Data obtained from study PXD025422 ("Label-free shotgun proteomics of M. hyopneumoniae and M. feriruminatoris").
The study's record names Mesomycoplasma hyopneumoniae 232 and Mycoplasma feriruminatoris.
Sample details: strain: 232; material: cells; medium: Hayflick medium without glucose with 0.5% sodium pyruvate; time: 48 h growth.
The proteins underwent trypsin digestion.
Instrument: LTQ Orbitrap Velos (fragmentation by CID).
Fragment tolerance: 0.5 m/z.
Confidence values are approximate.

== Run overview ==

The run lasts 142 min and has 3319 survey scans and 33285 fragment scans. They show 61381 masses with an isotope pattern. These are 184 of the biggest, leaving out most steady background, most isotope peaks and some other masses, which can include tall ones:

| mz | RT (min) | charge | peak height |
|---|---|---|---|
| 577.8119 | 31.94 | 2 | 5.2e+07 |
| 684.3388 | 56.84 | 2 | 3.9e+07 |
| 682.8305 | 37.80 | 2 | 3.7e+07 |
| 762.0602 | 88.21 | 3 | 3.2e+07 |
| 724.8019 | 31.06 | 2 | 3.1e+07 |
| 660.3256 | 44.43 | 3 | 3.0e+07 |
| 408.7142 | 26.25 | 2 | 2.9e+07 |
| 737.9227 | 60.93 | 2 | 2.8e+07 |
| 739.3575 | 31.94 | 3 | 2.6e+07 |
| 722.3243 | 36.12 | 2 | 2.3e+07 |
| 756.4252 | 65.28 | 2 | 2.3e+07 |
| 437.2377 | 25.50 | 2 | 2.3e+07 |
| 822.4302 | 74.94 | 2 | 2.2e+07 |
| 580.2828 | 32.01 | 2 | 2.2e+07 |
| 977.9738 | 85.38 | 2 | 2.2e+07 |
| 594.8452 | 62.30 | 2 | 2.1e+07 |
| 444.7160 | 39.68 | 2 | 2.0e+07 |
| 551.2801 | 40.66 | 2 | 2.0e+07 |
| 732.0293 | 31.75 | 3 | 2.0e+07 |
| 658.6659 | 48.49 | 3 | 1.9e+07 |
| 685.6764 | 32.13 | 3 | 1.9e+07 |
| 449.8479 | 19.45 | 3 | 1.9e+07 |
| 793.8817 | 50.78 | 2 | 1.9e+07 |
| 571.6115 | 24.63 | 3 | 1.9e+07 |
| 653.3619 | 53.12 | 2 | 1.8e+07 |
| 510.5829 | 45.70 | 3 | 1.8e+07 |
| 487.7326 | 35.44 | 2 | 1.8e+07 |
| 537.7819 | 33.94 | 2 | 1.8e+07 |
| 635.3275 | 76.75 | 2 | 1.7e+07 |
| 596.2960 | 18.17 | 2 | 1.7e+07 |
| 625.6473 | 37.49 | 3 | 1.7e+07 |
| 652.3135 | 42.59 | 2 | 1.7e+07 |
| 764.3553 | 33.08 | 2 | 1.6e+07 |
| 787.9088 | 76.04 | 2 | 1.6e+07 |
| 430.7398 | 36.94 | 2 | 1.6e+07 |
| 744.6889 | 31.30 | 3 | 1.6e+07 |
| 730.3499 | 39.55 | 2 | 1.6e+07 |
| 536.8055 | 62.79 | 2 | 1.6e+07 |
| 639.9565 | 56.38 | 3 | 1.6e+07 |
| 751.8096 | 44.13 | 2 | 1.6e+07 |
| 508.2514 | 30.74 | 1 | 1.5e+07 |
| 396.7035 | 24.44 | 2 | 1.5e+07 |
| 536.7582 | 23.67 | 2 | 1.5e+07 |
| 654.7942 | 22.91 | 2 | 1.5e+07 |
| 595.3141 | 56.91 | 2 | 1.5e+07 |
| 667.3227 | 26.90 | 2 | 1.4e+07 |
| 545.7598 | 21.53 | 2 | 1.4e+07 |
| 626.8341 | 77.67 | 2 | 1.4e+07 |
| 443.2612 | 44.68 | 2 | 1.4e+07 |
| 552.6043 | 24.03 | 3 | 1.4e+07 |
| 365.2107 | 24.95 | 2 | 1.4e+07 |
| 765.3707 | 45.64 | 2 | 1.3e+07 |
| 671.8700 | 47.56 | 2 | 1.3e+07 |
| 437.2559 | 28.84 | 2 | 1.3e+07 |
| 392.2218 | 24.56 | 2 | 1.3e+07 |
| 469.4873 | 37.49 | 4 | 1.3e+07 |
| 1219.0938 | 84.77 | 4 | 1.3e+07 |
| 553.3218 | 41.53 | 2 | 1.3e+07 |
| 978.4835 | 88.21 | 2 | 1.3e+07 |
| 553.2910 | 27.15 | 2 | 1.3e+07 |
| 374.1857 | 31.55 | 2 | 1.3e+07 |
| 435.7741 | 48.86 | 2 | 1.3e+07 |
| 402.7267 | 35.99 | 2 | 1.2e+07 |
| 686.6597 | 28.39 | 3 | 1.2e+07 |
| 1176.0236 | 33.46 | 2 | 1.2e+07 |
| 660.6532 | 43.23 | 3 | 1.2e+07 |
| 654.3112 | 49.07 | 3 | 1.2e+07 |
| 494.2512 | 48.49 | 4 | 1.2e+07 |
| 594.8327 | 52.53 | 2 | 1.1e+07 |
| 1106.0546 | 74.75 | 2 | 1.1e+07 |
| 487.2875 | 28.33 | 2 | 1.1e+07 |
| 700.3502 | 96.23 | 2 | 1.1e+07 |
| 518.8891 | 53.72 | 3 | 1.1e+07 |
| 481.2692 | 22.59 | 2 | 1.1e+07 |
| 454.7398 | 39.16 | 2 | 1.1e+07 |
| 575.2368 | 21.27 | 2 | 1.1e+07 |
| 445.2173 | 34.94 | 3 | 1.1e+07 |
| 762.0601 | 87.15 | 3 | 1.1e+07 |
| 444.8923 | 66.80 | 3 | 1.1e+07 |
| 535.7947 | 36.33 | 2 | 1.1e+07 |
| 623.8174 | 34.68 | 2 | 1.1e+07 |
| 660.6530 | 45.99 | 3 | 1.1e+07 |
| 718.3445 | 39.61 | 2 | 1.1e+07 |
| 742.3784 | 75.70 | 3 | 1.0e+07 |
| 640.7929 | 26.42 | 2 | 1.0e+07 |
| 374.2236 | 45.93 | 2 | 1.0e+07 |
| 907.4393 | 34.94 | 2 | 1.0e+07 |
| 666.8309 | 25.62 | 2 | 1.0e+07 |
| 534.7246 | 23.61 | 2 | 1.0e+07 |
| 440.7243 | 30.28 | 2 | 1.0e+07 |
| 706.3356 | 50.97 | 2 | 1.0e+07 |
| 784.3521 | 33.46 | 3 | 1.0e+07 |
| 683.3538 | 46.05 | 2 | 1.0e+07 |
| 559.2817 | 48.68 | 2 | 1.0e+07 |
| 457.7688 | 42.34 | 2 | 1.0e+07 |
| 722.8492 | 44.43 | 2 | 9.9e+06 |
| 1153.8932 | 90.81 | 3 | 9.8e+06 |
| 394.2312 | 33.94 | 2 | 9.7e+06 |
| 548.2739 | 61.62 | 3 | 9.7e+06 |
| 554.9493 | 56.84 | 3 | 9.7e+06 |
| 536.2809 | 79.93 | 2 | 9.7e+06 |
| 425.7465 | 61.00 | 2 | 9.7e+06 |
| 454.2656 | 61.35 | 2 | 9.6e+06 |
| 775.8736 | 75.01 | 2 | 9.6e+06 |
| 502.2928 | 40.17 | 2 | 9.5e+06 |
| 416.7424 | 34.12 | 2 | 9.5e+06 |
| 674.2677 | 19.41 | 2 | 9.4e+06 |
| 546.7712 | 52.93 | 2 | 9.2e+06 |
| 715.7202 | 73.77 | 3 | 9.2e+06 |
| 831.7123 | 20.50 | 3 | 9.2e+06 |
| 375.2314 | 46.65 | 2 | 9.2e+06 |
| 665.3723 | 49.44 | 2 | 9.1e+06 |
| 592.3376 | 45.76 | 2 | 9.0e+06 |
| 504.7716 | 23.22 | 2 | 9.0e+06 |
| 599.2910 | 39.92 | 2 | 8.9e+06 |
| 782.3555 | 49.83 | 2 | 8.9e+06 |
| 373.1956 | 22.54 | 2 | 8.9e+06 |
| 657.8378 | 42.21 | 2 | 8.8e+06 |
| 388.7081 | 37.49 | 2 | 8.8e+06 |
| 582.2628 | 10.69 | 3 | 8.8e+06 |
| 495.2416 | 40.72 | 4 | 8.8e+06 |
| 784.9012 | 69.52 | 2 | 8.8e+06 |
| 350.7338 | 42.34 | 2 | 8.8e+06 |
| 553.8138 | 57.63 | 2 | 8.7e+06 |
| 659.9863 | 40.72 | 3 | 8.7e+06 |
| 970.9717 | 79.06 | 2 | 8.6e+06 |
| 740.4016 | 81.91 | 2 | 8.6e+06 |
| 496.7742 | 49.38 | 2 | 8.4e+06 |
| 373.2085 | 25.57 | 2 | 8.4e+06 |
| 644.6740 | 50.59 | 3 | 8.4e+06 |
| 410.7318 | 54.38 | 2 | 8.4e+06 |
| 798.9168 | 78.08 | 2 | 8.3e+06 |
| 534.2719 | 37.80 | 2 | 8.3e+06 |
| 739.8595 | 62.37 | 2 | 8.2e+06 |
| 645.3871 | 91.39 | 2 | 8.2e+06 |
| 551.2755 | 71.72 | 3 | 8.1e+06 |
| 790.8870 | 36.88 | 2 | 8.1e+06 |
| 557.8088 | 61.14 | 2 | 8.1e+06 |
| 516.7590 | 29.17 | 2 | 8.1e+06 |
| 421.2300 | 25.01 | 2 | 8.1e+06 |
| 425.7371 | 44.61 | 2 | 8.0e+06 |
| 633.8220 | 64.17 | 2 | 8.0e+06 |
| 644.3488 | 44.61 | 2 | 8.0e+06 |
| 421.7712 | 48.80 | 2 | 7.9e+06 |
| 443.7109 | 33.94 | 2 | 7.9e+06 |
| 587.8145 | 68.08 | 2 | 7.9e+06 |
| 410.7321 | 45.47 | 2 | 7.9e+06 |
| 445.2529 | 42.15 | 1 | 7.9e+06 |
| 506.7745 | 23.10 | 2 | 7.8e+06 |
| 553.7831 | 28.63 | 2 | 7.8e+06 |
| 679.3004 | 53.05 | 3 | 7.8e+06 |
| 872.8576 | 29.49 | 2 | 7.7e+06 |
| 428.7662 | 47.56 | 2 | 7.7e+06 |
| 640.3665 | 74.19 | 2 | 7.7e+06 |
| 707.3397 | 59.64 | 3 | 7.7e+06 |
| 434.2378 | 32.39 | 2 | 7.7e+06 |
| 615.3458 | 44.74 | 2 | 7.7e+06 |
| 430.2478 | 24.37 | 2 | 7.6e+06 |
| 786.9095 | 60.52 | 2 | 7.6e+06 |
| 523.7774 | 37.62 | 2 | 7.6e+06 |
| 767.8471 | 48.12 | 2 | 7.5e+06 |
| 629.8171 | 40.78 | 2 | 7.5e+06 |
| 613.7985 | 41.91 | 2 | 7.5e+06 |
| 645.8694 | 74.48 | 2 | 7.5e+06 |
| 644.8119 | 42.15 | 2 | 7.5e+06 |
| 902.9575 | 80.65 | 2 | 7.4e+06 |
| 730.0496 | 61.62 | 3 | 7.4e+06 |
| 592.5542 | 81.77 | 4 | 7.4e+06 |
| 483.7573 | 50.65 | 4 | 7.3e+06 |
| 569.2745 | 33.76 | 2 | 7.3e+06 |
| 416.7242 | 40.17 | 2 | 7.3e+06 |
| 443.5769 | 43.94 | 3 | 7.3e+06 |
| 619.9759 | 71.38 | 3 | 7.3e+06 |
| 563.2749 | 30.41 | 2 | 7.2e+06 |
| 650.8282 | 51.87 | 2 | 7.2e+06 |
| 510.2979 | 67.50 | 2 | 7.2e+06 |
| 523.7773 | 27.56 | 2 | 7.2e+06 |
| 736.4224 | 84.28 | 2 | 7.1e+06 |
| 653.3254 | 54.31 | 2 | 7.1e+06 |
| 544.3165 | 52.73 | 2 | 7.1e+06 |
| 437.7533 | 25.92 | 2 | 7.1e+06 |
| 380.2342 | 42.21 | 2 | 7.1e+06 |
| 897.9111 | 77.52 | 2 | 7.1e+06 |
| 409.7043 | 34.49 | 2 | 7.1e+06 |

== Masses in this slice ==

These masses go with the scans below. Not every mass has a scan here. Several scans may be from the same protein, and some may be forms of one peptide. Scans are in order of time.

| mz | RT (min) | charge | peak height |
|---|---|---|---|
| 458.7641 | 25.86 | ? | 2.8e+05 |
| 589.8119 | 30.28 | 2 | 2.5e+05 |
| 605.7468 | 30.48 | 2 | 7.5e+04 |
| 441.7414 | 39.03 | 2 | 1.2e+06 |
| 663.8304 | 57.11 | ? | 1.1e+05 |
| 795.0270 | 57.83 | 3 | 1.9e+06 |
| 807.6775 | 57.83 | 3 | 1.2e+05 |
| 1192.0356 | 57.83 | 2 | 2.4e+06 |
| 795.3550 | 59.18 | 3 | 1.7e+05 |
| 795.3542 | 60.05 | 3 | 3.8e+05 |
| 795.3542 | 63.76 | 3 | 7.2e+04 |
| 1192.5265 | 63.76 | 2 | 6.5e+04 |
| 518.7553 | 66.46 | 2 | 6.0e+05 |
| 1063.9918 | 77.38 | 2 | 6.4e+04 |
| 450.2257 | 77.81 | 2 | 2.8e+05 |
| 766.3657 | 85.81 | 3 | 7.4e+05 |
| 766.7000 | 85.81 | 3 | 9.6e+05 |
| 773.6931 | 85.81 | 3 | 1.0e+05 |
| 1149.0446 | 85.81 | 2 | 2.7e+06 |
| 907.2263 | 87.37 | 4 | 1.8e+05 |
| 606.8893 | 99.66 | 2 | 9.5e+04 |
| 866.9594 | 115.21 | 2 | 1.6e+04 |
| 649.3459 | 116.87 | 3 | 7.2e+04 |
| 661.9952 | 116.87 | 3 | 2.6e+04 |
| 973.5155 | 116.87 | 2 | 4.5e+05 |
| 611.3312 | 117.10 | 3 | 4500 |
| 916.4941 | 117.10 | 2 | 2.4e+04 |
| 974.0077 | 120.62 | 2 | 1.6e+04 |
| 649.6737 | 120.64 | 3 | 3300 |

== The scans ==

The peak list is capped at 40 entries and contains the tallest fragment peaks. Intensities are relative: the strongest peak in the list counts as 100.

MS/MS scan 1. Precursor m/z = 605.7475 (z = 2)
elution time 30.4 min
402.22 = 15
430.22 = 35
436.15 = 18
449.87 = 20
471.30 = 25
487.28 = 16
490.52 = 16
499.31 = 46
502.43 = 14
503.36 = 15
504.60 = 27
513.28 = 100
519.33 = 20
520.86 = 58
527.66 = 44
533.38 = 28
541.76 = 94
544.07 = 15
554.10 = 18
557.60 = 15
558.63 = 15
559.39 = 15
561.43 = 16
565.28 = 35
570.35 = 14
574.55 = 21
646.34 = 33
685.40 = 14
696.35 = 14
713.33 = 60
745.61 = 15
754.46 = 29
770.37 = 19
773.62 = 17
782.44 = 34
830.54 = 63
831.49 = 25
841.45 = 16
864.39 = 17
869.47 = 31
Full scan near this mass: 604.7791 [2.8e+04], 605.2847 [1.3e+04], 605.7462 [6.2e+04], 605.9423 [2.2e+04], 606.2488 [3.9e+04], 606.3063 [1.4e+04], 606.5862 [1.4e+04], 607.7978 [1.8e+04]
Interpretation: unknown

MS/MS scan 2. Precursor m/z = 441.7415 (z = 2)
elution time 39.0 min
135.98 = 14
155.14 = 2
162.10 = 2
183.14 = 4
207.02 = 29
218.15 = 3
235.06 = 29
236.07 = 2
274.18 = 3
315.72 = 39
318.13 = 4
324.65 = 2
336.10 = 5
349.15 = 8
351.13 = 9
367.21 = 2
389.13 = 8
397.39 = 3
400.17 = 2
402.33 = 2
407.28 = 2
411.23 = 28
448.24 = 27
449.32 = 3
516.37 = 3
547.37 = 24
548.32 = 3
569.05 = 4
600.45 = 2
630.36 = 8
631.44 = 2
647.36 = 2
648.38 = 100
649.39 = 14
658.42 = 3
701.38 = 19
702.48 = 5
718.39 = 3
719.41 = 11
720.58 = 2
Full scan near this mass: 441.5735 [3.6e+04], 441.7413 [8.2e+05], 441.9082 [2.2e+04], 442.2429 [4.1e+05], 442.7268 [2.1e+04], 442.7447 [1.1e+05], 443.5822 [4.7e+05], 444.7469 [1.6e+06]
Interpretation: YATVVMAK
Conf.: very strong, 99%
Protein: Large ribosomal subunit protein bL27 (rpmA, Q601F3, Mesomycoplasma hyopneumoniae)
Fragment matches:
mz,ion
207.02,a2
218.15,y2
235.06,b2
274.18,y5^2
315.72,y6-H2O^2
318.13,b3-H2O
324.65,y6^2
336.10,b3
349.15,y3
351.13,y7-H2O^2
448.24,y4
449.32,y4 13C
516.37,b5-H2O
547.37,y5
548.32,y5 13C
630.36,y6-H2O
631.44,y6-H2O 13C
647.36,b6-H2O
648.38,y6
649.39,y6 13C
701.38,y7-H2O
702.48,y7-H2O 13C
718.39,b7-H2O
719.41,y7
720.58,y7 13C

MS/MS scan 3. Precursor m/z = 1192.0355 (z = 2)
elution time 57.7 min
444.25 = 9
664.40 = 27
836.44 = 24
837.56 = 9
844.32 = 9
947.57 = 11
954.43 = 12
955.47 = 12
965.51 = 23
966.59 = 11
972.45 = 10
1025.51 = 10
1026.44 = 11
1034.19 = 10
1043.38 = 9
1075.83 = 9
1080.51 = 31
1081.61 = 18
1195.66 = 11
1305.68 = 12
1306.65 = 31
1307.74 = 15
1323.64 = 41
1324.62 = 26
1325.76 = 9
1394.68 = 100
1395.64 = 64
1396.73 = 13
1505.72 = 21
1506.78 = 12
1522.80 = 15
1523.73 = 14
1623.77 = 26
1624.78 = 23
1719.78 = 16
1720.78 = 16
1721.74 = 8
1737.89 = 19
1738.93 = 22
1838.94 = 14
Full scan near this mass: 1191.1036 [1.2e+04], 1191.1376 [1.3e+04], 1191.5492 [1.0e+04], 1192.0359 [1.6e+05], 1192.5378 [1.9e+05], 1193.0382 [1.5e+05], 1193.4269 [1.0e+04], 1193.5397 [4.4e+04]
Interpretation: NTTNNTNTQAQDDEGDGYLALK
Conf.: very strong, 99%
Protein: PB1 domain-containing protein (mhp683, Q5ZZM4, Mesomycoplasma hyopneumoniae)
Fragment matches:
mz,ion
444.25,y4
664.40,y6
836.44,y8
837.56,y8 13C
844.32,b8-NH3
947.57,y9-H2O
965.51,y9
966.59,y9 13C
972.45,b9-NH3
1034.19,y19^2
1043.38,b10-NH3
1080.51,y10
1081.61,y10 13C
1195.66,y11
1305.68,y12-H2O
1306.65,y12-NH3
1307.74,y12-NH3 13C
1323.64,y12
1324.62,y12 13C
1394.68,y13
1395.64,y13 13C
1505.72,y14-NH3
1506.78,y14-NH3 13C
1522.80,y14
1523.73,y14 13C
1623.77,y15
1624.78,y15 13C
1719.78,b16 or y16-H2O
1737.89,y16
1738.93,y16 13C
1838.94,y17

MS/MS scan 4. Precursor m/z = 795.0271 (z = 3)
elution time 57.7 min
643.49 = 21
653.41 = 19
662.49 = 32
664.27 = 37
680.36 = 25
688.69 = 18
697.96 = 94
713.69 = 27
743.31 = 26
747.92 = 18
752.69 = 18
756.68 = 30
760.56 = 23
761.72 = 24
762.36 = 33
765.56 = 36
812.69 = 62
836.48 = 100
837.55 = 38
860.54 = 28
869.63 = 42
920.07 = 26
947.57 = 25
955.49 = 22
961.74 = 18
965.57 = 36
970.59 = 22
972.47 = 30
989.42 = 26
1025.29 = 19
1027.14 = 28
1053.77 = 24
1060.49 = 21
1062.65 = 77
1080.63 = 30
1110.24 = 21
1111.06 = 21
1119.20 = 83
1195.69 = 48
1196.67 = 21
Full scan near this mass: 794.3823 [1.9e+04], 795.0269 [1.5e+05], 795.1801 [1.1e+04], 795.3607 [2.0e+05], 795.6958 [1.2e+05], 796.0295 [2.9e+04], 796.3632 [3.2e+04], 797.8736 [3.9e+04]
The same neutral mass as scan 3, at another charge and at about the same time. The peaks in common include that scan's y6, y8, y9, y10 and y11.
Interpretation: NTTNNTNTQAQDDEGDGYLALK
Conf.: very strong, 99%
Protein: PB1 domain-containing protein (mhp683, Q5ZZM4, Mesomycoplasma hyopneumoniae)
Fragment matches:
mz,ion
643.49,b12-H2O^2
662.49,y12^2
664.27,y6
697.96,y13^2
743.31,b7-NH3
760.56,b7
765.56,b14-H2O^2
812.69,y15^2
836.48,y8
837.55,y8 13C
860.54,b16^2 or y16-H2O^2
869.63,y16^2
920.07,y17^2
947.57,y9-H2O
965.57,y9
970.59,b18^2
972.47,b9-NH3
989.42,b9
1027.14,b19^2
1060.49,b10
1062.65,b20^2
1080.63,y10
1110.24,b21-H2O^2
1119.20,b21^2
1195.69,y11
1196.67,y11 13C

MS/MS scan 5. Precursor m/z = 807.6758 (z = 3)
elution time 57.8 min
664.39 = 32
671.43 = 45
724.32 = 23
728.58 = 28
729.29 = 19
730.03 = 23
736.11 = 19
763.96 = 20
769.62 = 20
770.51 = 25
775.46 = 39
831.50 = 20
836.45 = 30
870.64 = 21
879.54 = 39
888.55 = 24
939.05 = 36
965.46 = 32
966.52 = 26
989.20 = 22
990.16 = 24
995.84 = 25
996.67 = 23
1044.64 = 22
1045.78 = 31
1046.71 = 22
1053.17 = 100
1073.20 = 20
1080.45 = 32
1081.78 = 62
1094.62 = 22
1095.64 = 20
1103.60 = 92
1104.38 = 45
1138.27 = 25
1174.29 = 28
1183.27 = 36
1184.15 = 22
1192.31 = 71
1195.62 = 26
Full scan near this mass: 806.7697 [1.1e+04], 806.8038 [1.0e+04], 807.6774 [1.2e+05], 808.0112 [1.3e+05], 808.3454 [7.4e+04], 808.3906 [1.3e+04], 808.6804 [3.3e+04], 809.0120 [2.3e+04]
Relative to scan 4, the neutral mass is about 37.95 Da heavier. Shared peaks include scan 4's y6, y8, y9 and y10. Moved by the same mass, divided by the ion's charge: that scan's b19^2 to 1045.78, b20^2 to 1081.78, b21^2 to 1138.27, y15^2 to 831.50, y16^2 to 888.55.
Interpretation: NTTNNTNTQAQDDEGDGYLALK + a calcium ion in place of two protons (+37.947 Da) (site open)
Conf.: strong, 90%
Protein: PB1 domain-containing protein (mhp683, Q5ZZM4, Mesomycoplasma hyopneumoniae)
Fragment matches:
mz,ion
664.39,y6
671.43,b12^2
831.50,y15^2
836.45,y8
879.54,b16^2
888.55,y16^2
939.05,y17^2
965.46,y9
966.52,y9 13C
989.20,b18^2 or b9
995.84,y18^2
1045.78,b19^2
1053.17,y19^2
1080.45,y10
1081.78,b20^2
1103.60,y20^2
1138.27,b21^2

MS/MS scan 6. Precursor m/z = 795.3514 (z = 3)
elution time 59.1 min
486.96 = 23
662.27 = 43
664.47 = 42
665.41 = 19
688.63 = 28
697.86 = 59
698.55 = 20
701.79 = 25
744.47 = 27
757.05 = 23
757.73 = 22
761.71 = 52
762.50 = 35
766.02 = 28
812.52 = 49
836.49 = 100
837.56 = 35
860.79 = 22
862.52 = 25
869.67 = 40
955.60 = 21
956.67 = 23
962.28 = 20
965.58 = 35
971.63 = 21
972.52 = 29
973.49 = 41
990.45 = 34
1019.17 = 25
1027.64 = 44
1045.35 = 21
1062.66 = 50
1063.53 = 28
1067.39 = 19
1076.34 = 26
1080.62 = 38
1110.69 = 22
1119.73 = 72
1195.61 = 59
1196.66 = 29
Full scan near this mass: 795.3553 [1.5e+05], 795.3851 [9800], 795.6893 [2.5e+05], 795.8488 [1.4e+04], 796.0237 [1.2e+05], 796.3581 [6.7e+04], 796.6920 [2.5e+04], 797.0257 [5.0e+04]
Interpretation: NTTNNTN[Deamidated]TQAQDDEGDGYLALK
Conf.: very weak, 25%
Alternative assignments: N[Deamidated]TTNNTNTQAQDDEGDGYLALK (very weak, 25%); NTTNN[Deamidated]TNTQAQDDEGDGYLALK (very weak, 20%); NTTN[Deamidated]NTNTQAQDDEGDGYLALK (very weak, 20%); another sequence or form (very weak, 10%)
Protein: PB1 domain-containing protein (mhp683, Q5ZZM4, Mesomycoplasma hyopneumoniae)
Fragment matches, assuming the first:
mz,ion
662.27,y12^2
664.47,y6
665.41,y6 13C
697.86,y13^2
761.71,y14^2
766.02,b14-H2O^2
812.52,y15^2
836.49,y8
837.56,y8 13C
860.79,b16^2
862.52,b8
965.58,y9
972.52,b9-H2O
973.49,b9-NH3
990.45,b9
1027.64,b19^2
1080.62,y10
1110.69,b21-H2O^2
1119.73,b21^2
1195.61,y11
1196.66,y11 13C

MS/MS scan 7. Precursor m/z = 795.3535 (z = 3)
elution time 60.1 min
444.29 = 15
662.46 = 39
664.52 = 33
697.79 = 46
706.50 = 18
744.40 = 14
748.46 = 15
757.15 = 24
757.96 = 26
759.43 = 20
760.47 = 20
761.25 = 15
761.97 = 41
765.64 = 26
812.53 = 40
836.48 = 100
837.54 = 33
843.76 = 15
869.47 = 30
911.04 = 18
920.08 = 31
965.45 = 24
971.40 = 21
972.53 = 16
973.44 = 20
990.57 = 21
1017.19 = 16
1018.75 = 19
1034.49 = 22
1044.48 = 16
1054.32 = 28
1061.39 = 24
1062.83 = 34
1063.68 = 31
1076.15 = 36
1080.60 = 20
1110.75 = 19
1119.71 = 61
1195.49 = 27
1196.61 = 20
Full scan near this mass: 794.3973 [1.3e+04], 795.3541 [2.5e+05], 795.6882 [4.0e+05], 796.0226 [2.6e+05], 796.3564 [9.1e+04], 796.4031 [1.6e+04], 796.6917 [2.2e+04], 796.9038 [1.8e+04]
Interpretation: N[Deamidated]TTNNTNTQAQDDEGDGYLALK
Conf.: very weak, 30%
Alternative assignments: NTTN[Deamidated]NTNTQAQDDEGDGYLALK (very weak, 25%); NTTNN[Deamidated]TNTQAQDDEGDGYLALK (very weak, 25%); NTTNNTN[Deamidated]TQAQDDEGDGYLALK (very weak, 15%)
Protein: PB1 domain-containing protein (mhp683, Q5ZZM4, Mesomycoplasma hyopneumoniae)
Fragment matches, assuming the first:
mz,ion
444.29,y4
662.46,y12^2
664.52,y6
697.79,y13^2
744.40,b7-NH3
761.97,y14^2
812.53,y15^2
836.48,y8
837.54,y8 13C
869.47,y16^2
911.04,y17-H2O^2
920.08,y17^2
965.45,y9
973.44,b9-NH3
990.57,b9
1044.48,b10-NH3
1061.39,b10
1062.83,b20^2
1080.60,y10
1110.75,b21-H2O^2
1119.71,b21^2
1195.49,y11
1196.61,y11 13C

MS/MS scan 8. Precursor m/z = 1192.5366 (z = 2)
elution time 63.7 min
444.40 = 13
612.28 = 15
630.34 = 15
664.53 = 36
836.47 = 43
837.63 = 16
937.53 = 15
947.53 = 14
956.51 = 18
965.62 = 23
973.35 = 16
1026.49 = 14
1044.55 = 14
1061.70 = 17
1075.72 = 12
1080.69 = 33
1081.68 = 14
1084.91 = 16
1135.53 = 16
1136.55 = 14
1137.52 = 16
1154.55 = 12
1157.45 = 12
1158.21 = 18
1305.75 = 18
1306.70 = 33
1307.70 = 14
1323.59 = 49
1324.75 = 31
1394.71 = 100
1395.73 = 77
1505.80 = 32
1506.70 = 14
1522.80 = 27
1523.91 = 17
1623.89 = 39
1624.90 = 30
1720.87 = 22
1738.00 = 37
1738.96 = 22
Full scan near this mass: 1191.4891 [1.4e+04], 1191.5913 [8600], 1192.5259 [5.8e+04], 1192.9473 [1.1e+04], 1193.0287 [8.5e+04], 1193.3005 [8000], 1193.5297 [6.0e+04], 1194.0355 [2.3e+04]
Interpretation: NTTN[Deamidated]NTNTQAQDDEGDGYLALK
Conf.: weak, 45%
Alternative assignments: NTTNN[Deamidated]TNTQAQDDEGDGYLALK (very weak, 20%); NTTNNTN[Deamidated]TQAQDDEGDGYLALK (very weak, 20%); NTTNNTNTQAQDDEGDGYLALK as its M+1 isotope (very weak, 5%)
Protein: PB1 domain-containing protein (mhp683, Q5ZZM4, Mesomycoplasma hyopneumoniae)
Fragment matches, assuming the first:
mz,ion
444.40,y4
630.34,b6-NH3
664.53,y6
836.47,y8
837.63,y8 13C
947.53,y9-H2O
965.62,y9
973.35,b9-NH3
1044.55,b10-NH3
1061.70,b10
1080.69,y10
1081.68,y10 13C
1135.53,y21^2
1305.75,y12-H2O
1306.70,y12-NH3
1307.70,y12-NH3 13C
1323.59,y12
1324.75,y12 13C
1394.71,y13
1395.73,y13 13C
1505.80,y14-NH3
1506.70,y14-NH3 13C
1522.80,y14
1523.91,y14 13C
1623.89,y15
1624.90,y15 13C
1720.87,b16 or y16-NH3
1738.00,y16
1738.96,y16 13C

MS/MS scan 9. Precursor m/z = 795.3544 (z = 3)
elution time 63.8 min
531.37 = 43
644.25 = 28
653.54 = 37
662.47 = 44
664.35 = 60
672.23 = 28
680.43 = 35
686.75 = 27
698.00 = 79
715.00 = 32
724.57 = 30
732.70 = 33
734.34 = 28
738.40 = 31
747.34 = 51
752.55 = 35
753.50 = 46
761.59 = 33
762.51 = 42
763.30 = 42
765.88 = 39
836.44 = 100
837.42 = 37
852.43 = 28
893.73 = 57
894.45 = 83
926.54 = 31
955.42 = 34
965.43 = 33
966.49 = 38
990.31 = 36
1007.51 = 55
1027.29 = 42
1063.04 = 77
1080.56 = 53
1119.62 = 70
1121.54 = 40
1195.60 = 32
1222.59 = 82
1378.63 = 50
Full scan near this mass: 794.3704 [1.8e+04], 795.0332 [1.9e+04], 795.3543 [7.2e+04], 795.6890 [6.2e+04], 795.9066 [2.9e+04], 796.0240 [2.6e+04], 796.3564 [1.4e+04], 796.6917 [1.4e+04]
Interpretation: NTTNNTN[Deamidated]TQAQDDEGDGYLALK
Conf.: very weak, 25%
Alternative assignments: NTTN[Deamidated]NTNTQAQDDEGDGYLALK (very weak, 20%); NTTNN[Deamidated]TNTQAQDDEGDGYLALK (very weak, 20%); N[Deamidated]TTNNTNTQAQDDEGDGYLALK (very weak, 15%); another sequence or form (very weak, 20%)
Protein: PB1 domain-containing protein (mhp683, Q5ZZM4, Mesomycoplasma hyopneumoniae), if the peptide is right
Fragment matches, assuming the first:
mz,ion
644.25,b12-H2O^2 or b12-NH3^2
662.47,y12^2
664.35,y6
698.00,y13^2
836.44,y8
837.42,y8 13C
965.43,y9
990.31,b9
1027.29,b19^2
1063.04,b20^2
1080.56,y10
1119.62,b21^2
1195.60,y11

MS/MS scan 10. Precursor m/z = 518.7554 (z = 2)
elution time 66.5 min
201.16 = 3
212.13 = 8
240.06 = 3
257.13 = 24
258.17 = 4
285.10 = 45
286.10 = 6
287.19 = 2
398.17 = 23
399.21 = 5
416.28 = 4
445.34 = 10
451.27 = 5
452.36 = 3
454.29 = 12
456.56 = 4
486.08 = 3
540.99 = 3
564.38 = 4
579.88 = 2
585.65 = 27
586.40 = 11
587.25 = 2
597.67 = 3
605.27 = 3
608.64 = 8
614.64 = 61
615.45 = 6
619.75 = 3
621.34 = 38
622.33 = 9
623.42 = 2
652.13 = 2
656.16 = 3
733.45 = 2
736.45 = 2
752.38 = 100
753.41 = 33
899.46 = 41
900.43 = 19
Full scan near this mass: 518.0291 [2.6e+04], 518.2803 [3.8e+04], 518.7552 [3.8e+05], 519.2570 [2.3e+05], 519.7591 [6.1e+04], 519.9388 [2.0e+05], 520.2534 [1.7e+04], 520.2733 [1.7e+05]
Interpretation: HFMGLFRE
Conf.: very strong, 99%
Protein: PB1 domain-containing protein (mhp683, Q5ZZM4, Mesomycoplasma hyopneumoniae)
Fragment matches:
mz,ion
257.13,a2
285.10,b2
398.17,b3-H2O
416.28,b3
445.34,b7^2
451.27,y3
564.38,y4
586.40,b5
587.25,b5 13C
621.34,y5
622.33,y5 13C
733.45,b6
752.38,y6
753.41,y6 13C
899.46,y7
900.43,y7 13C

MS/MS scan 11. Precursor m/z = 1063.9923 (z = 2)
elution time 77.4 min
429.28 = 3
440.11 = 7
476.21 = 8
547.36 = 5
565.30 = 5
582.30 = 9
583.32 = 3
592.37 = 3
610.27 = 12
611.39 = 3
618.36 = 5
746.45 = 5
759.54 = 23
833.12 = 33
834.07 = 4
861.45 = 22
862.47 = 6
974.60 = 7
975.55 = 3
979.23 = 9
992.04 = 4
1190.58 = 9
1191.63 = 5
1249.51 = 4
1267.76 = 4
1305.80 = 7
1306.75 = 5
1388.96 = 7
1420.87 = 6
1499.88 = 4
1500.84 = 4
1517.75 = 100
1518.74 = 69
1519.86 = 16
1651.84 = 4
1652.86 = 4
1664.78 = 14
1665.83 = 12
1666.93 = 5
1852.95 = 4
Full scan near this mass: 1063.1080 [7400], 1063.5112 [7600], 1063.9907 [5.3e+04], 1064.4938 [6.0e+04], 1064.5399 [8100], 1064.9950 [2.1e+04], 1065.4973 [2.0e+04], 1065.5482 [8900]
Interpretation: GIYEFPDDESIDQAATVEK
Conf.: very strong, 99%
Protein: PB1 domain-containing protein (mhp683, Q5ZZM4, Mesomycoplasma hyopneumoniae)
Fragment matches:
mz,ion
476.21,y4
547.36,y5
582.30,a5
592.37,b5-H2O
610.27,b5
611.39,b5 13C
618.36,y6
746.45,y7
759.54,y14^2
833.12,y15^2
861.45,y8
862.47,y8 13C
974.60,y9
975.55,y9 13C
979.23,y17^2
1190.58,y11
1191.63,y11 13C
1305.80,y12
1306.75,y12 13C
1499.88,y14-H2O
1500.84,y14-NH3
1517.75,y14
1518.74,y14 13C
1651.84,b15
1652.86,b15 13C
1664.78,y15
1665.83,y15 13C

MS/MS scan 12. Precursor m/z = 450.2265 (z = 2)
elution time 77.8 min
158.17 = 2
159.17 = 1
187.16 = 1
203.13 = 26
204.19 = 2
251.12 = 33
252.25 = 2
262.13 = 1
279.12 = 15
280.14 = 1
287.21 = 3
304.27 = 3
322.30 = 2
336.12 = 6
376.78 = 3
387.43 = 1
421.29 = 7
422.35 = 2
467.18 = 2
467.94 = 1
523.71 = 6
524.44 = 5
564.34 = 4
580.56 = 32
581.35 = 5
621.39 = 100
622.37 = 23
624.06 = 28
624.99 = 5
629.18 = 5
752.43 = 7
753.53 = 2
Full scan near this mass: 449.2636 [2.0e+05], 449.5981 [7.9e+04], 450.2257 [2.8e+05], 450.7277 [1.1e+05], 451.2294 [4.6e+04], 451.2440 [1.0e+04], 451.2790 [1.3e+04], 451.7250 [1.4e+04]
Against scan 10, the neutral mass is about 137.06 Da lighter. Shared peaks include that scan's y4 and y5. Shifted by that mass: that scan's b3 to 279.12 (b2 here).
Interpretation: FMGLFRE
Conf.: strong, 95%
Protein: PB1 domain-containing protein (mhp683, Q5ZZM4, Mesomycoplasma hyopneumoniae)
Fragment matches:
mz,ion
251.12,a2
279.12,b2
287.21,y2-NH3
304.27,y2
336.12,b3
421.29,a4
564.34,y4
621.39,y5
622.37,y5 13C

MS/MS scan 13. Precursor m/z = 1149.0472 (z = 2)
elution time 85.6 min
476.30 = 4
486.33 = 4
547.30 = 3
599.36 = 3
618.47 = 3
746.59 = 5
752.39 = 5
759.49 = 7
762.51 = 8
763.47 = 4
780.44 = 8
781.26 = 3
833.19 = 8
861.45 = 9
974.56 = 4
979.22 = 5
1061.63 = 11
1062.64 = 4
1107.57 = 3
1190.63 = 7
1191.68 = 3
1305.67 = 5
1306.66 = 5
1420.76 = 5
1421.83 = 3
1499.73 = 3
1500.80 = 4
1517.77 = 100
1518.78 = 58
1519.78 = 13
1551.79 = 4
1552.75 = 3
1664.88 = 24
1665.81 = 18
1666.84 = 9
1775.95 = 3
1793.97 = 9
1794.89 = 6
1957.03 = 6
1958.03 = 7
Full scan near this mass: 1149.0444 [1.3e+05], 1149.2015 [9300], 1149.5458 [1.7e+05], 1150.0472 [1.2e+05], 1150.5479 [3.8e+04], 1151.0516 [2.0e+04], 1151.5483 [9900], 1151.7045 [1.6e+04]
Relative to scan 11, this peptide measures about 170.11 Da heavier. Recurring here: scan 11's y7, y8, y11, y14, y14^2, y15, y15^2 and y17^2. Moved by the same mass: that scan's b5 to 780.44 (b7 here).
Interpretation: GLGIYEFPDDESIDQAATVEK
Conf.: very strong, 99%
Protein: PB1 domain-containing protein (mhp683, Q5ZZM4, Mesomycoplasma hyopneumoniae)
Fragment matches:
mz,ion
476.30,y4
486.33,b5-H2O
547.30,y5
618.47,y6
746.59,y7
752.39,a7
759.49,y14^2
762.51,b7-H2O
780.44,b7
781.26,b7 13C
833.19,y15^2
861.45,y8
979.22,y17^2
1061.63,y10
1062.64,y10 13C
1107.57,b10
1190.63,y11
1191.68,y11 13C
1306.66,b12-NH3
1420.76,y13
1421.83,y13 13C
1499.73,y14-H2O
1500.80,y14-NH3
1517.77,y14
1518.78,y14 13C
1551.79,b14
1552.75,b14 13C
1664.88,y15
1665.81,y15 13C
1775.95,y16-H2O
1793.97,y16
1794.89,y16 13C
1957.03,y17
1958.03,y17 13C

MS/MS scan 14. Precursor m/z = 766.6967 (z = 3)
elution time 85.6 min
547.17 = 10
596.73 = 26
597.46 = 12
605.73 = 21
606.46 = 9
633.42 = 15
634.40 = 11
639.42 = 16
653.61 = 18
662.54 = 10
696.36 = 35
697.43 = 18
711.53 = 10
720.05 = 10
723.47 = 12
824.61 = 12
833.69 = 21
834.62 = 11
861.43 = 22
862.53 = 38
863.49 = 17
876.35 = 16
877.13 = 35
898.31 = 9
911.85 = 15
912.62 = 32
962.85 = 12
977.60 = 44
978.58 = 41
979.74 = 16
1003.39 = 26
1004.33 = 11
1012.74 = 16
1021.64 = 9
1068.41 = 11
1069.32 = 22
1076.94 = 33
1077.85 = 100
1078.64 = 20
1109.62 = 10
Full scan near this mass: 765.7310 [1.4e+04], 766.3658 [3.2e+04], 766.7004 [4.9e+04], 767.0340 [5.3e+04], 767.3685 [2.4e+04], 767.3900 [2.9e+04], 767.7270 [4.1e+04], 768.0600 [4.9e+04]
Interpretation: GLGIYEFPDDESIDQ[Deamidated]AATVEK
Conf.: moderate, 75%
Alternative assignments: another sequence or form (very weak, 25%)
Protein: PB1 domain-containing protein (mhp683, Q5ZZM4, Mesomycoplasma hyopneumoniae), if the peptide is right
Fragment matches:
mz,ion
596.73,y11^2
633.42,b6
662.54,b12^2
711.53,y13^2
833.69,y15^2
862.53,y8
863.49,y8 13C
898.31,y16^2
962.85,b18^2
1076.94,b20^2

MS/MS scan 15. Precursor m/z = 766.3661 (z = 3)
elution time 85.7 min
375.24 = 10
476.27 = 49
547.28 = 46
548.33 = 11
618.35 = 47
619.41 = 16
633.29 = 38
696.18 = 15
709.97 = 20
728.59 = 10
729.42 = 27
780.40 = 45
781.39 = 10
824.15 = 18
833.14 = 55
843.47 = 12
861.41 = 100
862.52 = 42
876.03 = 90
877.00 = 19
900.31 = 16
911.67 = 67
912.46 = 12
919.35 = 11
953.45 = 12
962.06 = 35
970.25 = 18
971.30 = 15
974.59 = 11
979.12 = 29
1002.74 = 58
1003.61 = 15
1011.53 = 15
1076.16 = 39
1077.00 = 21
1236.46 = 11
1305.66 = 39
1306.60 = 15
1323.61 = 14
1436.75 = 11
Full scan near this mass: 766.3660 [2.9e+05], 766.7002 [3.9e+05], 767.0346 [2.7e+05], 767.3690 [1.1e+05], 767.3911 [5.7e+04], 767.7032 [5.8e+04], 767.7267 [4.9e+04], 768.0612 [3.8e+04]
The same neutral mass as scan 13, in a different charge state and at about the same time. Shared peaks include scan 13's b7, y4, y5, y6, y8, y15^2 and y17^2.
Interpretation: GLGIYEFPDDESIDQAATVEK
Conf.: very strong, 99%
Protein: PB1 domain-containing protein (mhp683, Q5ZZM4, Mesomycoplasma hyopneumoniae)
Fragment matches:
mz,ion
375.24,y3
476.27,y4
547.28,y5
548.33,y5 13C
618.35,y6
619.41,y6 13C
633.29,b6
709.97,b13-H2O^2
729.42,y7-NH3
780.40,b7
781.39,b7 13C
833.14,y15^2
843.47,y8-H2O
861.41,y8
862.52,y8 13C
876.03,b16^2
911.67,b17^2
962.06,b18^2
974.59,y9
979.12,y17^2
1002.74,b19-H2O^2
1011.53,b19^2
1076.16,b20^2
1236.46,b11
1305.66,y12
1306.60,y12 13C
1323.61,b12
1436.75,b13

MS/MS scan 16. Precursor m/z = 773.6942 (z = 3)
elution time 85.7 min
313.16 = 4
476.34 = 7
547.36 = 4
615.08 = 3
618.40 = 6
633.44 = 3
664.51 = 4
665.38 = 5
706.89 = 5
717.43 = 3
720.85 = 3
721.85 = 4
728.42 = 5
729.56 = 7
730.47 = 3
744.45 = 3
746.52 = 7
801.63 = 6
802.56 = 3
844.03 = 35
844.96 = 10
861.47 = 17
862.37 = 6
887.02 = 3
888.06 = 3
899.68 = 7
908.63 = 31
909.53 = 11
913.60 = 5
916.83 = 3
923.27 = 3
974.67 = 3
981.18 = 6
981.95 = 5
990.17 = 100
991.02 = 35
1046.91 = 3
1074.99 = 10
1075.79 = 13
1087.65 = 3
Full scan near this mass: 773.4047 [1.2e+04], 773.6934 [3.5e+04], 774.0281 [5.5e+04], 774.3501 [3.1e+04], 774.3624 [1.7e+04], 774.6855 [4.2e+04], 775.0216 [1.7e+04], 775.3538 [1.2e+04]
Relative to scan 13, the neutral mass is about 21.98 Da heavier. Shared peaks include scan 13's y4, y5, y6, y7 and y8. Shifted by that mass, divided by the ion's charge: that scan's y15^2 to 844.03, y17^2 to 990.17.
Interpretation: GLGIYEFPDDESIDQAATVEK with a sodium ion in place of a proton (+21.982 Da); the site is not settled
Conf.: strong, 90%
Protein: PB1 domain-containing protein (mhp683, Q5ZZM4, Mesomycoplasma hyopneumoniae)
Fragment matches:
mz,ion
476.34,y4
547.36,y5
618.40,y6
633.44,b6
720.85,b13-H2O^2
721.85,y13^2
728.42,y7-H2O
746.52,y7
844.03,y15^2
861.47,y8
862.37,y8 13C
887.02,b16^2
908.63,y16^2
990.17,y17^2
1074.99,y19^2

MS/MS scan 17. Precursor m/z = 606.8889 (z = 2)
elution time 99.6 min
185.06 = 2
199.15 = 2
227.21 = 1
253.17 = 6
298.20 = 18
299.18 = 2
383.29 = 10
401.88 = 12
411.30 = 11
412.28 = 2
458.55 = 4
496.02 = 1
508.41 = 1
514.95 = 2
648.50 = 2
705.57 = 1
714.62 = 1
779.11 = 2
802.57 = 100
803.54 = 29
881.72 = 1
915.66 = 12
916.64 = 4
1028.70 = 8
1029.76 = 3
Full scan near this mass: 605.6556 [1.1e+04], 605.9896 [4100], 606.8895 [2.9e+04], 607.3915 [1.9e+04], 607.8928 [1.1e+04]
Interpretation: LAIIPLFIGQK
Conf.: very strong, 99%
Protein: SsrA-binding protein (smpB, Q601U1, Mesomycoplasma hyopneumoniae)
Fragment matches:
mz,ion
185.06,b2
298.20,b3
383.29,a4
401.88,y7^2
411.30,b4
412.28,b4 13C
458.55,y8^2
508.41,b5
514.95,y9^2
802.57,y7
803.54,y7 13C
881.72,b8
915.66,y8
916.64,y8 13C
1028.70,y9
1029.76,y9 13C

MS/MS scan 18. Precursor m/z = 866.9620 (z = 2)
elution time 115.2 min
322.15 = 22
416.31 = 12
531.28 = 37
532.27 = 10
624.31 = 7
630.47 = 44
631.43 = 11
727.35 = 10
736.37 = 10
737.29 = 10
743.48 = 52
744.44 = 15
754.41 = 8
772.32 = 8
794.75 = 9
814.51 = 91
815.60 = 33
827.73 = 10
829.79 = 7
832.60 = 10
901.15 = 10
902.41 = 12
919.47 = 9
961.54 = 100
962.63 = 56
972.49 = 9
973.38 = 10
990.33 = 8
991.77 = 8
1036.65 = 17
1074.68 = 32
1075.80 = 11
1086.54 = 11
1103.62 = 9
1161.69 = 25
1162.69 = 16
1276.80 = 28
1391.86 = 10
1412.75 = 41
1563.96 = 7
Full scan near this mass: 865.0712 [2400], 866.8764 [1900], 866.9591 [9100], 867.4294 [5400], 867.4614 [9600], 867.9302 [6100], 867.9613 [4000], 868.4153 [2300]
Interpretation: GIGNDDSLFALVDGIVK
Conf.: very strong, 99%
Protein: Large ribosomal subunit protein bL27 (rpmA, Q601F3, Mesomycoplasma hyopneumoniae)
Fragment matches:
mz,ion
416.31,y4
531.28,y5
532.27,y5 13C
630.47,y6
631.43,y6 13C
743.48,y7
744.44,y7 13C
754.41,b8-H2O
772.32,b8
814.51,y8
815.60,y8 13C
902.41,b9-NH3
919.47,b9
961.54,y9
962.63,y9 13C
972.49,b10-H2O
973.38,b10-NH3
990.33,b10
1074.68,y10
1075.80,y10 13C
1086.54,b11-NH3
1103.62,b11
1161.69,y11
1162.69,y11 13C
1276.80,y12
1391.86,y13

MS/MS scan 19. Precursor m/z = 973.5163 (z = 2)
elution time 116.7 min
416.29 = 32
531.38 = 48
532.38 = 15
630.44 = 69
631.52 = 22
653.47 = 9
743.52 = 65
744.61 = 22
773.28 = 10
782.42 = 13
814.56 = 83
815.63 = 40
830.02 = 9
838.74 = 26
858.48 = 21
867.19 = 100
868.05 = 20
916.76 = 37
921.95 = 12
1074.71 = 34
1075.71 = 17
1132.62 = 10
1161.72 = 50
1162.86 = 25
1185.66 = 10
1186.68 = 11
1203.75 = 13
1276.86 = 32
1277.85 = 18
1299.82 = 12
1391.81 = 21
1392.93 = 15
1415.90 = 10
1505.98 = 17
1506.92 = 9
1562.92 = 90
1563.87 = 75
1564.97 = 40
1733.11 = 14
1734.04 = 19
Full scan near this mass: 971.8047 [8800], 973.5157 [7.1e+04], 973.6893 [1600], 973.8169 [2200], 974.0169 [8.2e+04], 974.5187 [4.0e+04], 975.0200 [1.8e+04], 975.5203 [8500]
Compared with scan 18, this peptide measures about 213.11 Da heavier. Recurring here: that scan's y5, y6, y7, y8, y10, y11, y12 and y13. Shifted by that mass: scan 18's b9 to 1132.62 (b11 here), b10 to 1203.75 (b12 here).
Interpretation: NVGIGNDDSLFALVDGIVK
Conf.: very strong, 99%
Protein: Large ribosomal subunit protein bL27 (rpmA, Q601F3, Mesomycoplasma hyopneumoniae)
Fragment matches:
mz,ion
416.29,y4
531.38,y5
532.38,y5 13C
630.44,y6
631.52,y6 13C
653.47,b7-NH3
743.52,y7
744.61,y7 13C
814.56,y8
815.63,y8 13C
838.74,y16^2
867.19,y17^2
916.76,y18^2
1074.71,y10
1075.71,y10 13C
1132.62,b11
1161.72,y11
1162.86,y11 13C
1185.66,b12-H2O
1186.68,b12-NH3
1203.75,b12
1276.86,y12
1277.85,y12 13C
1391.81,y13
1392.93,y13 13C
1415.90,b14
1505.98,y14
1506.92,y14 13C
1562.92,y15
1563.87,y15 13C
1733.11,y17
1734.04,y17 13C

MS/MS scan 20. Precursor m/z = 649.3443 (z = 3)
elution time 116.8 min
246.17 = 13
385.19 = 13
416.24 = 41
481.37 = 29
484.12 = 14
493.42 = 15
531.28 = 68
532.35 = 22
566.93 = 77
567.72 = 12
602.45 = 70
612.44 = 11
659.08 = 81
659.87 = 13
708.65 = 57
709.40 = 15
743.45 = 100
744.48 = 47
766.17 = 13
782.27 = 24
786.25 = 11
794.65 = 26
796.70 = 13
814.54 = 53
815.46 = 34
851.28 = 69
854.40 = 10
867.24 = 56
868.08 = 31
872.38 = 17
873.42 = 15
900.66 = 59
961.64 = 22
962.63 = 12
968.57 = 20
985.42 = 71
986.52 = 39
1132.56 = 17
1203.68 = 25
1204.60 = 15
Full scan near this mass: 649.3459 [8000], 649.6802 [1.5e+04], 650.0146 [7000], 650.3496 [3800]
Same neutral mass as scan 19, in a different charge state and at about the same time. Recurring here: that scan's b11, b12, y4, y5, y7, y8 and y17^2.
Interpretation: NVGIGNDDSLFALVDGIVK
Conf.: very strong, 99%
Protein: Large ribosomal subunit protein bL27 (rpmA, Q601F3, Mesomycoplasma hyopneumoniae)
Fragment matches:
mz,ion
246.17,y2
416.24,y4
481.37,y9^2
493.42,b10^2
531.28,y5
532.35,y5 13C
566.93,b11^2
602.45,b12^2
612.44,y6-H2O
659.08,b13^2
708.65,b14^2
743.45,y7
744.48,y7 13C
766.17,b15^2
782.27,y15^2
794.65,b16^2
814.54,y8
815.46,y8 13C
851.28,b17^2
854.40,b9-H2O
867.24,y17^2
872.38,b9
900.66,b18^2
961.64,y9
962.63,y9 13C
985.42,b10
986.52,b10 13C
1132.56,b11
1203.68,b12
1204.60,b12 13C

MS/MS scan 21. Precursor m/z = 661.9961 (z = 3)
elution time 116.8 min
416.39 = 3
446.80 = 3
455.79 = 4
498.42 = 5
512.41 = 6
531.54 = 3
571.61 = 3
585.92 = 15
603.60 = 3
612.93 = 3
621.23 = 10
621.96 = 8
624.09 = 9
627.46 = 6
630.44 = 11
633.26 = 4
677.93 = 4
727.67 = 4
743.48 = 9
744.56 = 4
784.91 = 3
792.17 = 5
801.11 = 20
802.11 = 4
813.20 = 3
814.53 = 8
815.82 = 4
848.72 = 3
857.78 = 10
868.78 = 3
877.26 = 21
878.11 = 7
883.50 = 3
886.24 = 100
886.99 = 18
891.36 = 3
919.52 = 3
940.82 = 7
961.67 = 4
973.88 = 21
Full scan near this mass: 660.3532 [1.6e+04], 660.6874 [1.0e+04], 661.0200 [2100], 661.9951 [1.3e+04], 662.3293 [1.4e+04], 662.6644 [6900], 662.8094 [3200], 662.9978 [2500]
Compared with scan 19, the neutral mass is about 37.95 Da heavier. Shared peaks include scan 19's y4, y6, y7 and y8. Moved by the same mass, divided by the ion's charge: scan 19's y16^2 to 857.78, y17^2 to 886.24.
Interpretation: NVGIGNDDSLFALVDGIVK + a calcium ion in place of two protons (+37.947 Da) (site open)
Conf.: strong, 90%
Protein: Large ribosomal subunit protein bL27 (rpmA, Q601F3, Mesomycoplasma hyopneumoniae)
Fragment matches:
mz,ion
416.39,y4
455.79,b9^2
512.41,b10^2
585.92,b11^2
621.23,b12^2
630.44,y6
677.93,b13^2
743.48,y7
744.56,y7 13C
784.91,b15^2
801.11,y15^2
814.53,y8
857.78,y16^2
877.26,y17-H2O^2 or y17-NH3^2
886.24,y17^2
919.52,b18^2
961.67,y9

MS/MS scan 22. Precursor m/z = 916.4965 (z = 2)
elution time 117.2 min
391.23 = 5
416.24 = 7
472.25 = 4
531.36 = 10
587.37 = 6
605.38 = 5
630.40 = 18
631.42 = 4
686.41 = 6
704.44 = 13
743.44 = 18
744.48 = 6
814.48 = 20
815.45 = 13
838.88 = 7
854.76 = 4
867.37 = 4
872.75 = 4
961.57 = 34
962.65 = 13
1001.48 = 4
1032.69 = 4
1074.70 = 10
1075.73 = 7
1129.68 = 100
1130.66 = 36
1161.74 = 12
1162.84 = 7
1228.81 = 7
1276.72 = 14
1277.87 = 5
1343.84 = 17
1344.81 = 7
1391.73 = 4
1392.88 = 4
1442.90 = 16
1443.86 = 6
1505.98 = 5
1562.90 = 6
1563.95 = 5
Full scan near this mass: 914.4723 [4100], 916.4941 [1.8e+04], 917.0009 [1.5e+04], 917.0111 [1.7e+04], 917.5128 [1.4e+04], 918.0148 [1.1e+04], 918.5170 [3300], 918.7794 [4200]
Compared with scan 18, this peptide measures about 99.07 Da heavier. The peaks in common include scan 18's y6, y7, y8, y9, y10, y11, y12 and y13.
Interpretation: VGIGNDDSLFALVDGIVK
Conf.: very strong, 99%
Protein: Large ribosomal subunit protein bL27 (rpmA, Q601F3, Mesomycoplasma hyopneumoniae)
Fragment matches:
mz,ion
416.24,y4
472.25,y9-H2O^2
531.36,y5
630.40,y6
631.42,y6 13C
743.44,y7
744.48,y7 13C
814.48,y8
815.45,y8 13C
961.57,y9
962.65,y9 13C
1001.48,b10-NH3
1074.70,y10
1075.73,y10 13C
1161.74,y11
1162.84,y11 13C
1276.72,y12
1277.87,y12 13C
1391.73,y13
1392.88,y13 13C
1562.90,y15
1563.95,y15 13C

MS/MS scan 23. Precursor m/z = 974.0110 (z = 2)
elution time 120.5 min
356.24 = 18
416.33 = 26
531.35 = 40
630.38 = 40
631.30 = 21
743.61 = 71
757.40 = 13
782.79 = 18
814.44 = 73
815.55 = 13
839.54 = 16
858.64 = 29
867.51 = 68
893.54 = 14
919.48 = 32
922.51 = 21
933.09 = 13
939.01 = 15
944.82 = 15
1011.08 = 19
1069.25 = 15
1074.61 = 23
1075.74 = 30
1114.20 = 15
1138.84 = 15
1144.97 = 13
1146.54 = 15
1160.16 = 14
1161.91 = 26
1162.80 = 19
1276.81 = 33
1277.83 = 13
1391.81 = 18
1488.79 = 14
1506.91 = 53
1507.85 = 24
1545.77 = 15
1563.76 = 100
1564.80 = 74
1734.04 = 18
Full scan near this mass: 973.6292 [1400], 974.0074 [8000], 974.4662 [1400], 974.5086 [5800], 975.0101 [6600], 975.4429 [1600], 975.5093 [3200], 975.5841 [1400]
Compared with scan 19, the neutral mass is about 0.99 Da heavier. Shared peaks include that scan's y6, y7, y8, y10, y11, y12, y13 and y17^2.
Interpretation: NVGIGN[Deamidated]DDSLFALVDGIVK
Conf.: strong, 95%
Protein: Large ribosomal subunit protein bL27 (rpmA, Q601F3, Mesomycoplasma hyopneumoniae)
Fragment matches:
mz,ion
356.24,a4
416.33,y4
531.35,y5
630.38,y6
631.30,y6 13C
743.61,y7
782.79,y15^2
814.44,y8
815.55,y8 13C
858.64,y17-H2O^2
867.51,y17^2
1074.61,y10
1161.91,y11
1162.80,y11 13C
1276.81,y12
1277.83,y12 13C
1391.81,y13
1488.79,y14-H2O
1506.91,y14
1507.85,y14 13C
1545.77,y15-H2O
1563.76,y15
1564.80,y15 13C
1734.04,y17

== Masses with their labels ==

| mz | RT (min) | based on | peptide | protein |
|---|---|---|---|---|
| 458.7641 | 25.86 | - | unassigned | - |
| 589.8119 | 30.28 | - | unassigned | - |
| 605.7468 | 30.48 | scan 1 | unassigned | - |
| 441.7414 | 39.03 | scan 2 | YATVVMAK | rpmA |
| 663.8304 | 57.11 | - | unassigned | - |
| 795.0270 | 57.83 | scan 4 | NTTNNTNTQAQDDEGDGYLALK | mhp683 |
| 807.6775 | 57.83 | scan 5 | NTTNNTNTQAQDDEGDGYLALK plus a calcium ion in place of two protons (+37.947 Da), site not determined | mhp683 |
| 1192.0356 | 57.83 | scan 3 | NTTNNTNTQAQDDEGDGYLALK | mhp683 |
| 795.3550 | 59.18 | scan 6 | NTTNNTN[Deamidated]TQAQDDEGDGYLALK (site uncertain) | mhp683 |
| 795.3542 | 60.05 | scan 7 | N[Deamidated]TTNNTNTQAQDDEGDGYLALK (site uncertain) | mhp683 |
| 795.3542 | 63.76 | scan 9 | NTTNNTN[Deamidated]TQAQDDEGDGYLALK (only a guess) | mhp683, if the peptide is right |
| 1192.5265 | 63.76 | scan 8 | NTTN[Deamidated]NTNTQAQDDEGDGYLALK (modification uncertain) | mhp683 |
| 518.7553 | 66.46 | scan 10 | HFMGLFRE | mhp683 |
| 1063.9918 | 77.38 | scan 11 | GIYEFPDDESIDQAATVEK | mhp683 |
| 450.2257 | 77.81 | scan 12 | FMGLFRE | mhp683 |
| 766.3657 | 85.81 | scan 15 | GLGIYEFPDDESIDQAATVEK | mhp683 |
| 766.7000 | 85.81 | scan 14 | GLGIYEFPDDESIDQ[Deamidated]AATVEK (uncertain) | mhp683, if the peptide is right |
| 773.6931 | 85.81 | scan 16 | GLGIYEFPDDESIDQAATVEK plus a sodium ion in place of a proton (+21.982 Da), site not determined | mhp683 |
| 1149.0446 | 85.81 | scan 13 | GLGIYEFPDDESIDQAATVEK | mhp683 |
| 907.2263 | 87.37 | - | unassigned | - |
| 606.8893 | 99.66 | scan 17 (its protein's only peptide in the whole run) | LAIIPLFIGQK | smpB (rests on one peptide) |
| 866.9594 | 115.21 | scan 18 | GIGNDDSLFALVDGIVK | rpmA |
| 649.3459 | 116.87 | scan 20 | NVGIGNDDSLFALVDGIVK | rpmA |
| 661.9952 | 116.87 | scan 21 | NVGIGNDDSLFALVDGIVK, carrying a calcium ion in place of two protons (+37.947 Da) at an undetermined site | rpmA |
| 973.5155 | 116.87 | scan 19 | NVGIGNDDSLFALVDGIVK | rpmA |
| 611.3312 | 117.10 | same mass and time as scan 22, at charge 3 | VGIGNDDSLFALVDGIVK | rpmA |
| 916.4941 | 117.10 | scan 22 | VGIGNDDSLFALVDGIVK | rpmA |
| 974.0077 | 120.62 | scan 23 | NVGIGN[Deamidated]DDSLFALVDGIVK | rpmA |
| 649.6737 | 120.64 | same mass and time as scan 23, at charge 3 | NVGIGN[Deamidated]DDSLFALVDGIVK | rpmA |

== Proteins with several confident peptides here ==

- Scans 2, 18, 19, 20, 21, 22 and 23: 4 peptides of Large ribosomal subunit protein bL27 (rpmA, Q601F3, Mesomycoplasma hyopneumoniae). These scans cover residues 50-68 and 77-84 of its 84 residues.
- Scans 3, 4, 5, 6, 7, 8, 10, 11, 12, 13, 15 and 16: 5 peptides of PB1 domain-containing protein (mhp683, Q5ZZM4, Mesomycoplasma hyopneumoniae). These scans cover residues 1138-1180 and 1187-1194 of its 1194 residues. Scans 9 and 14 may belong here too.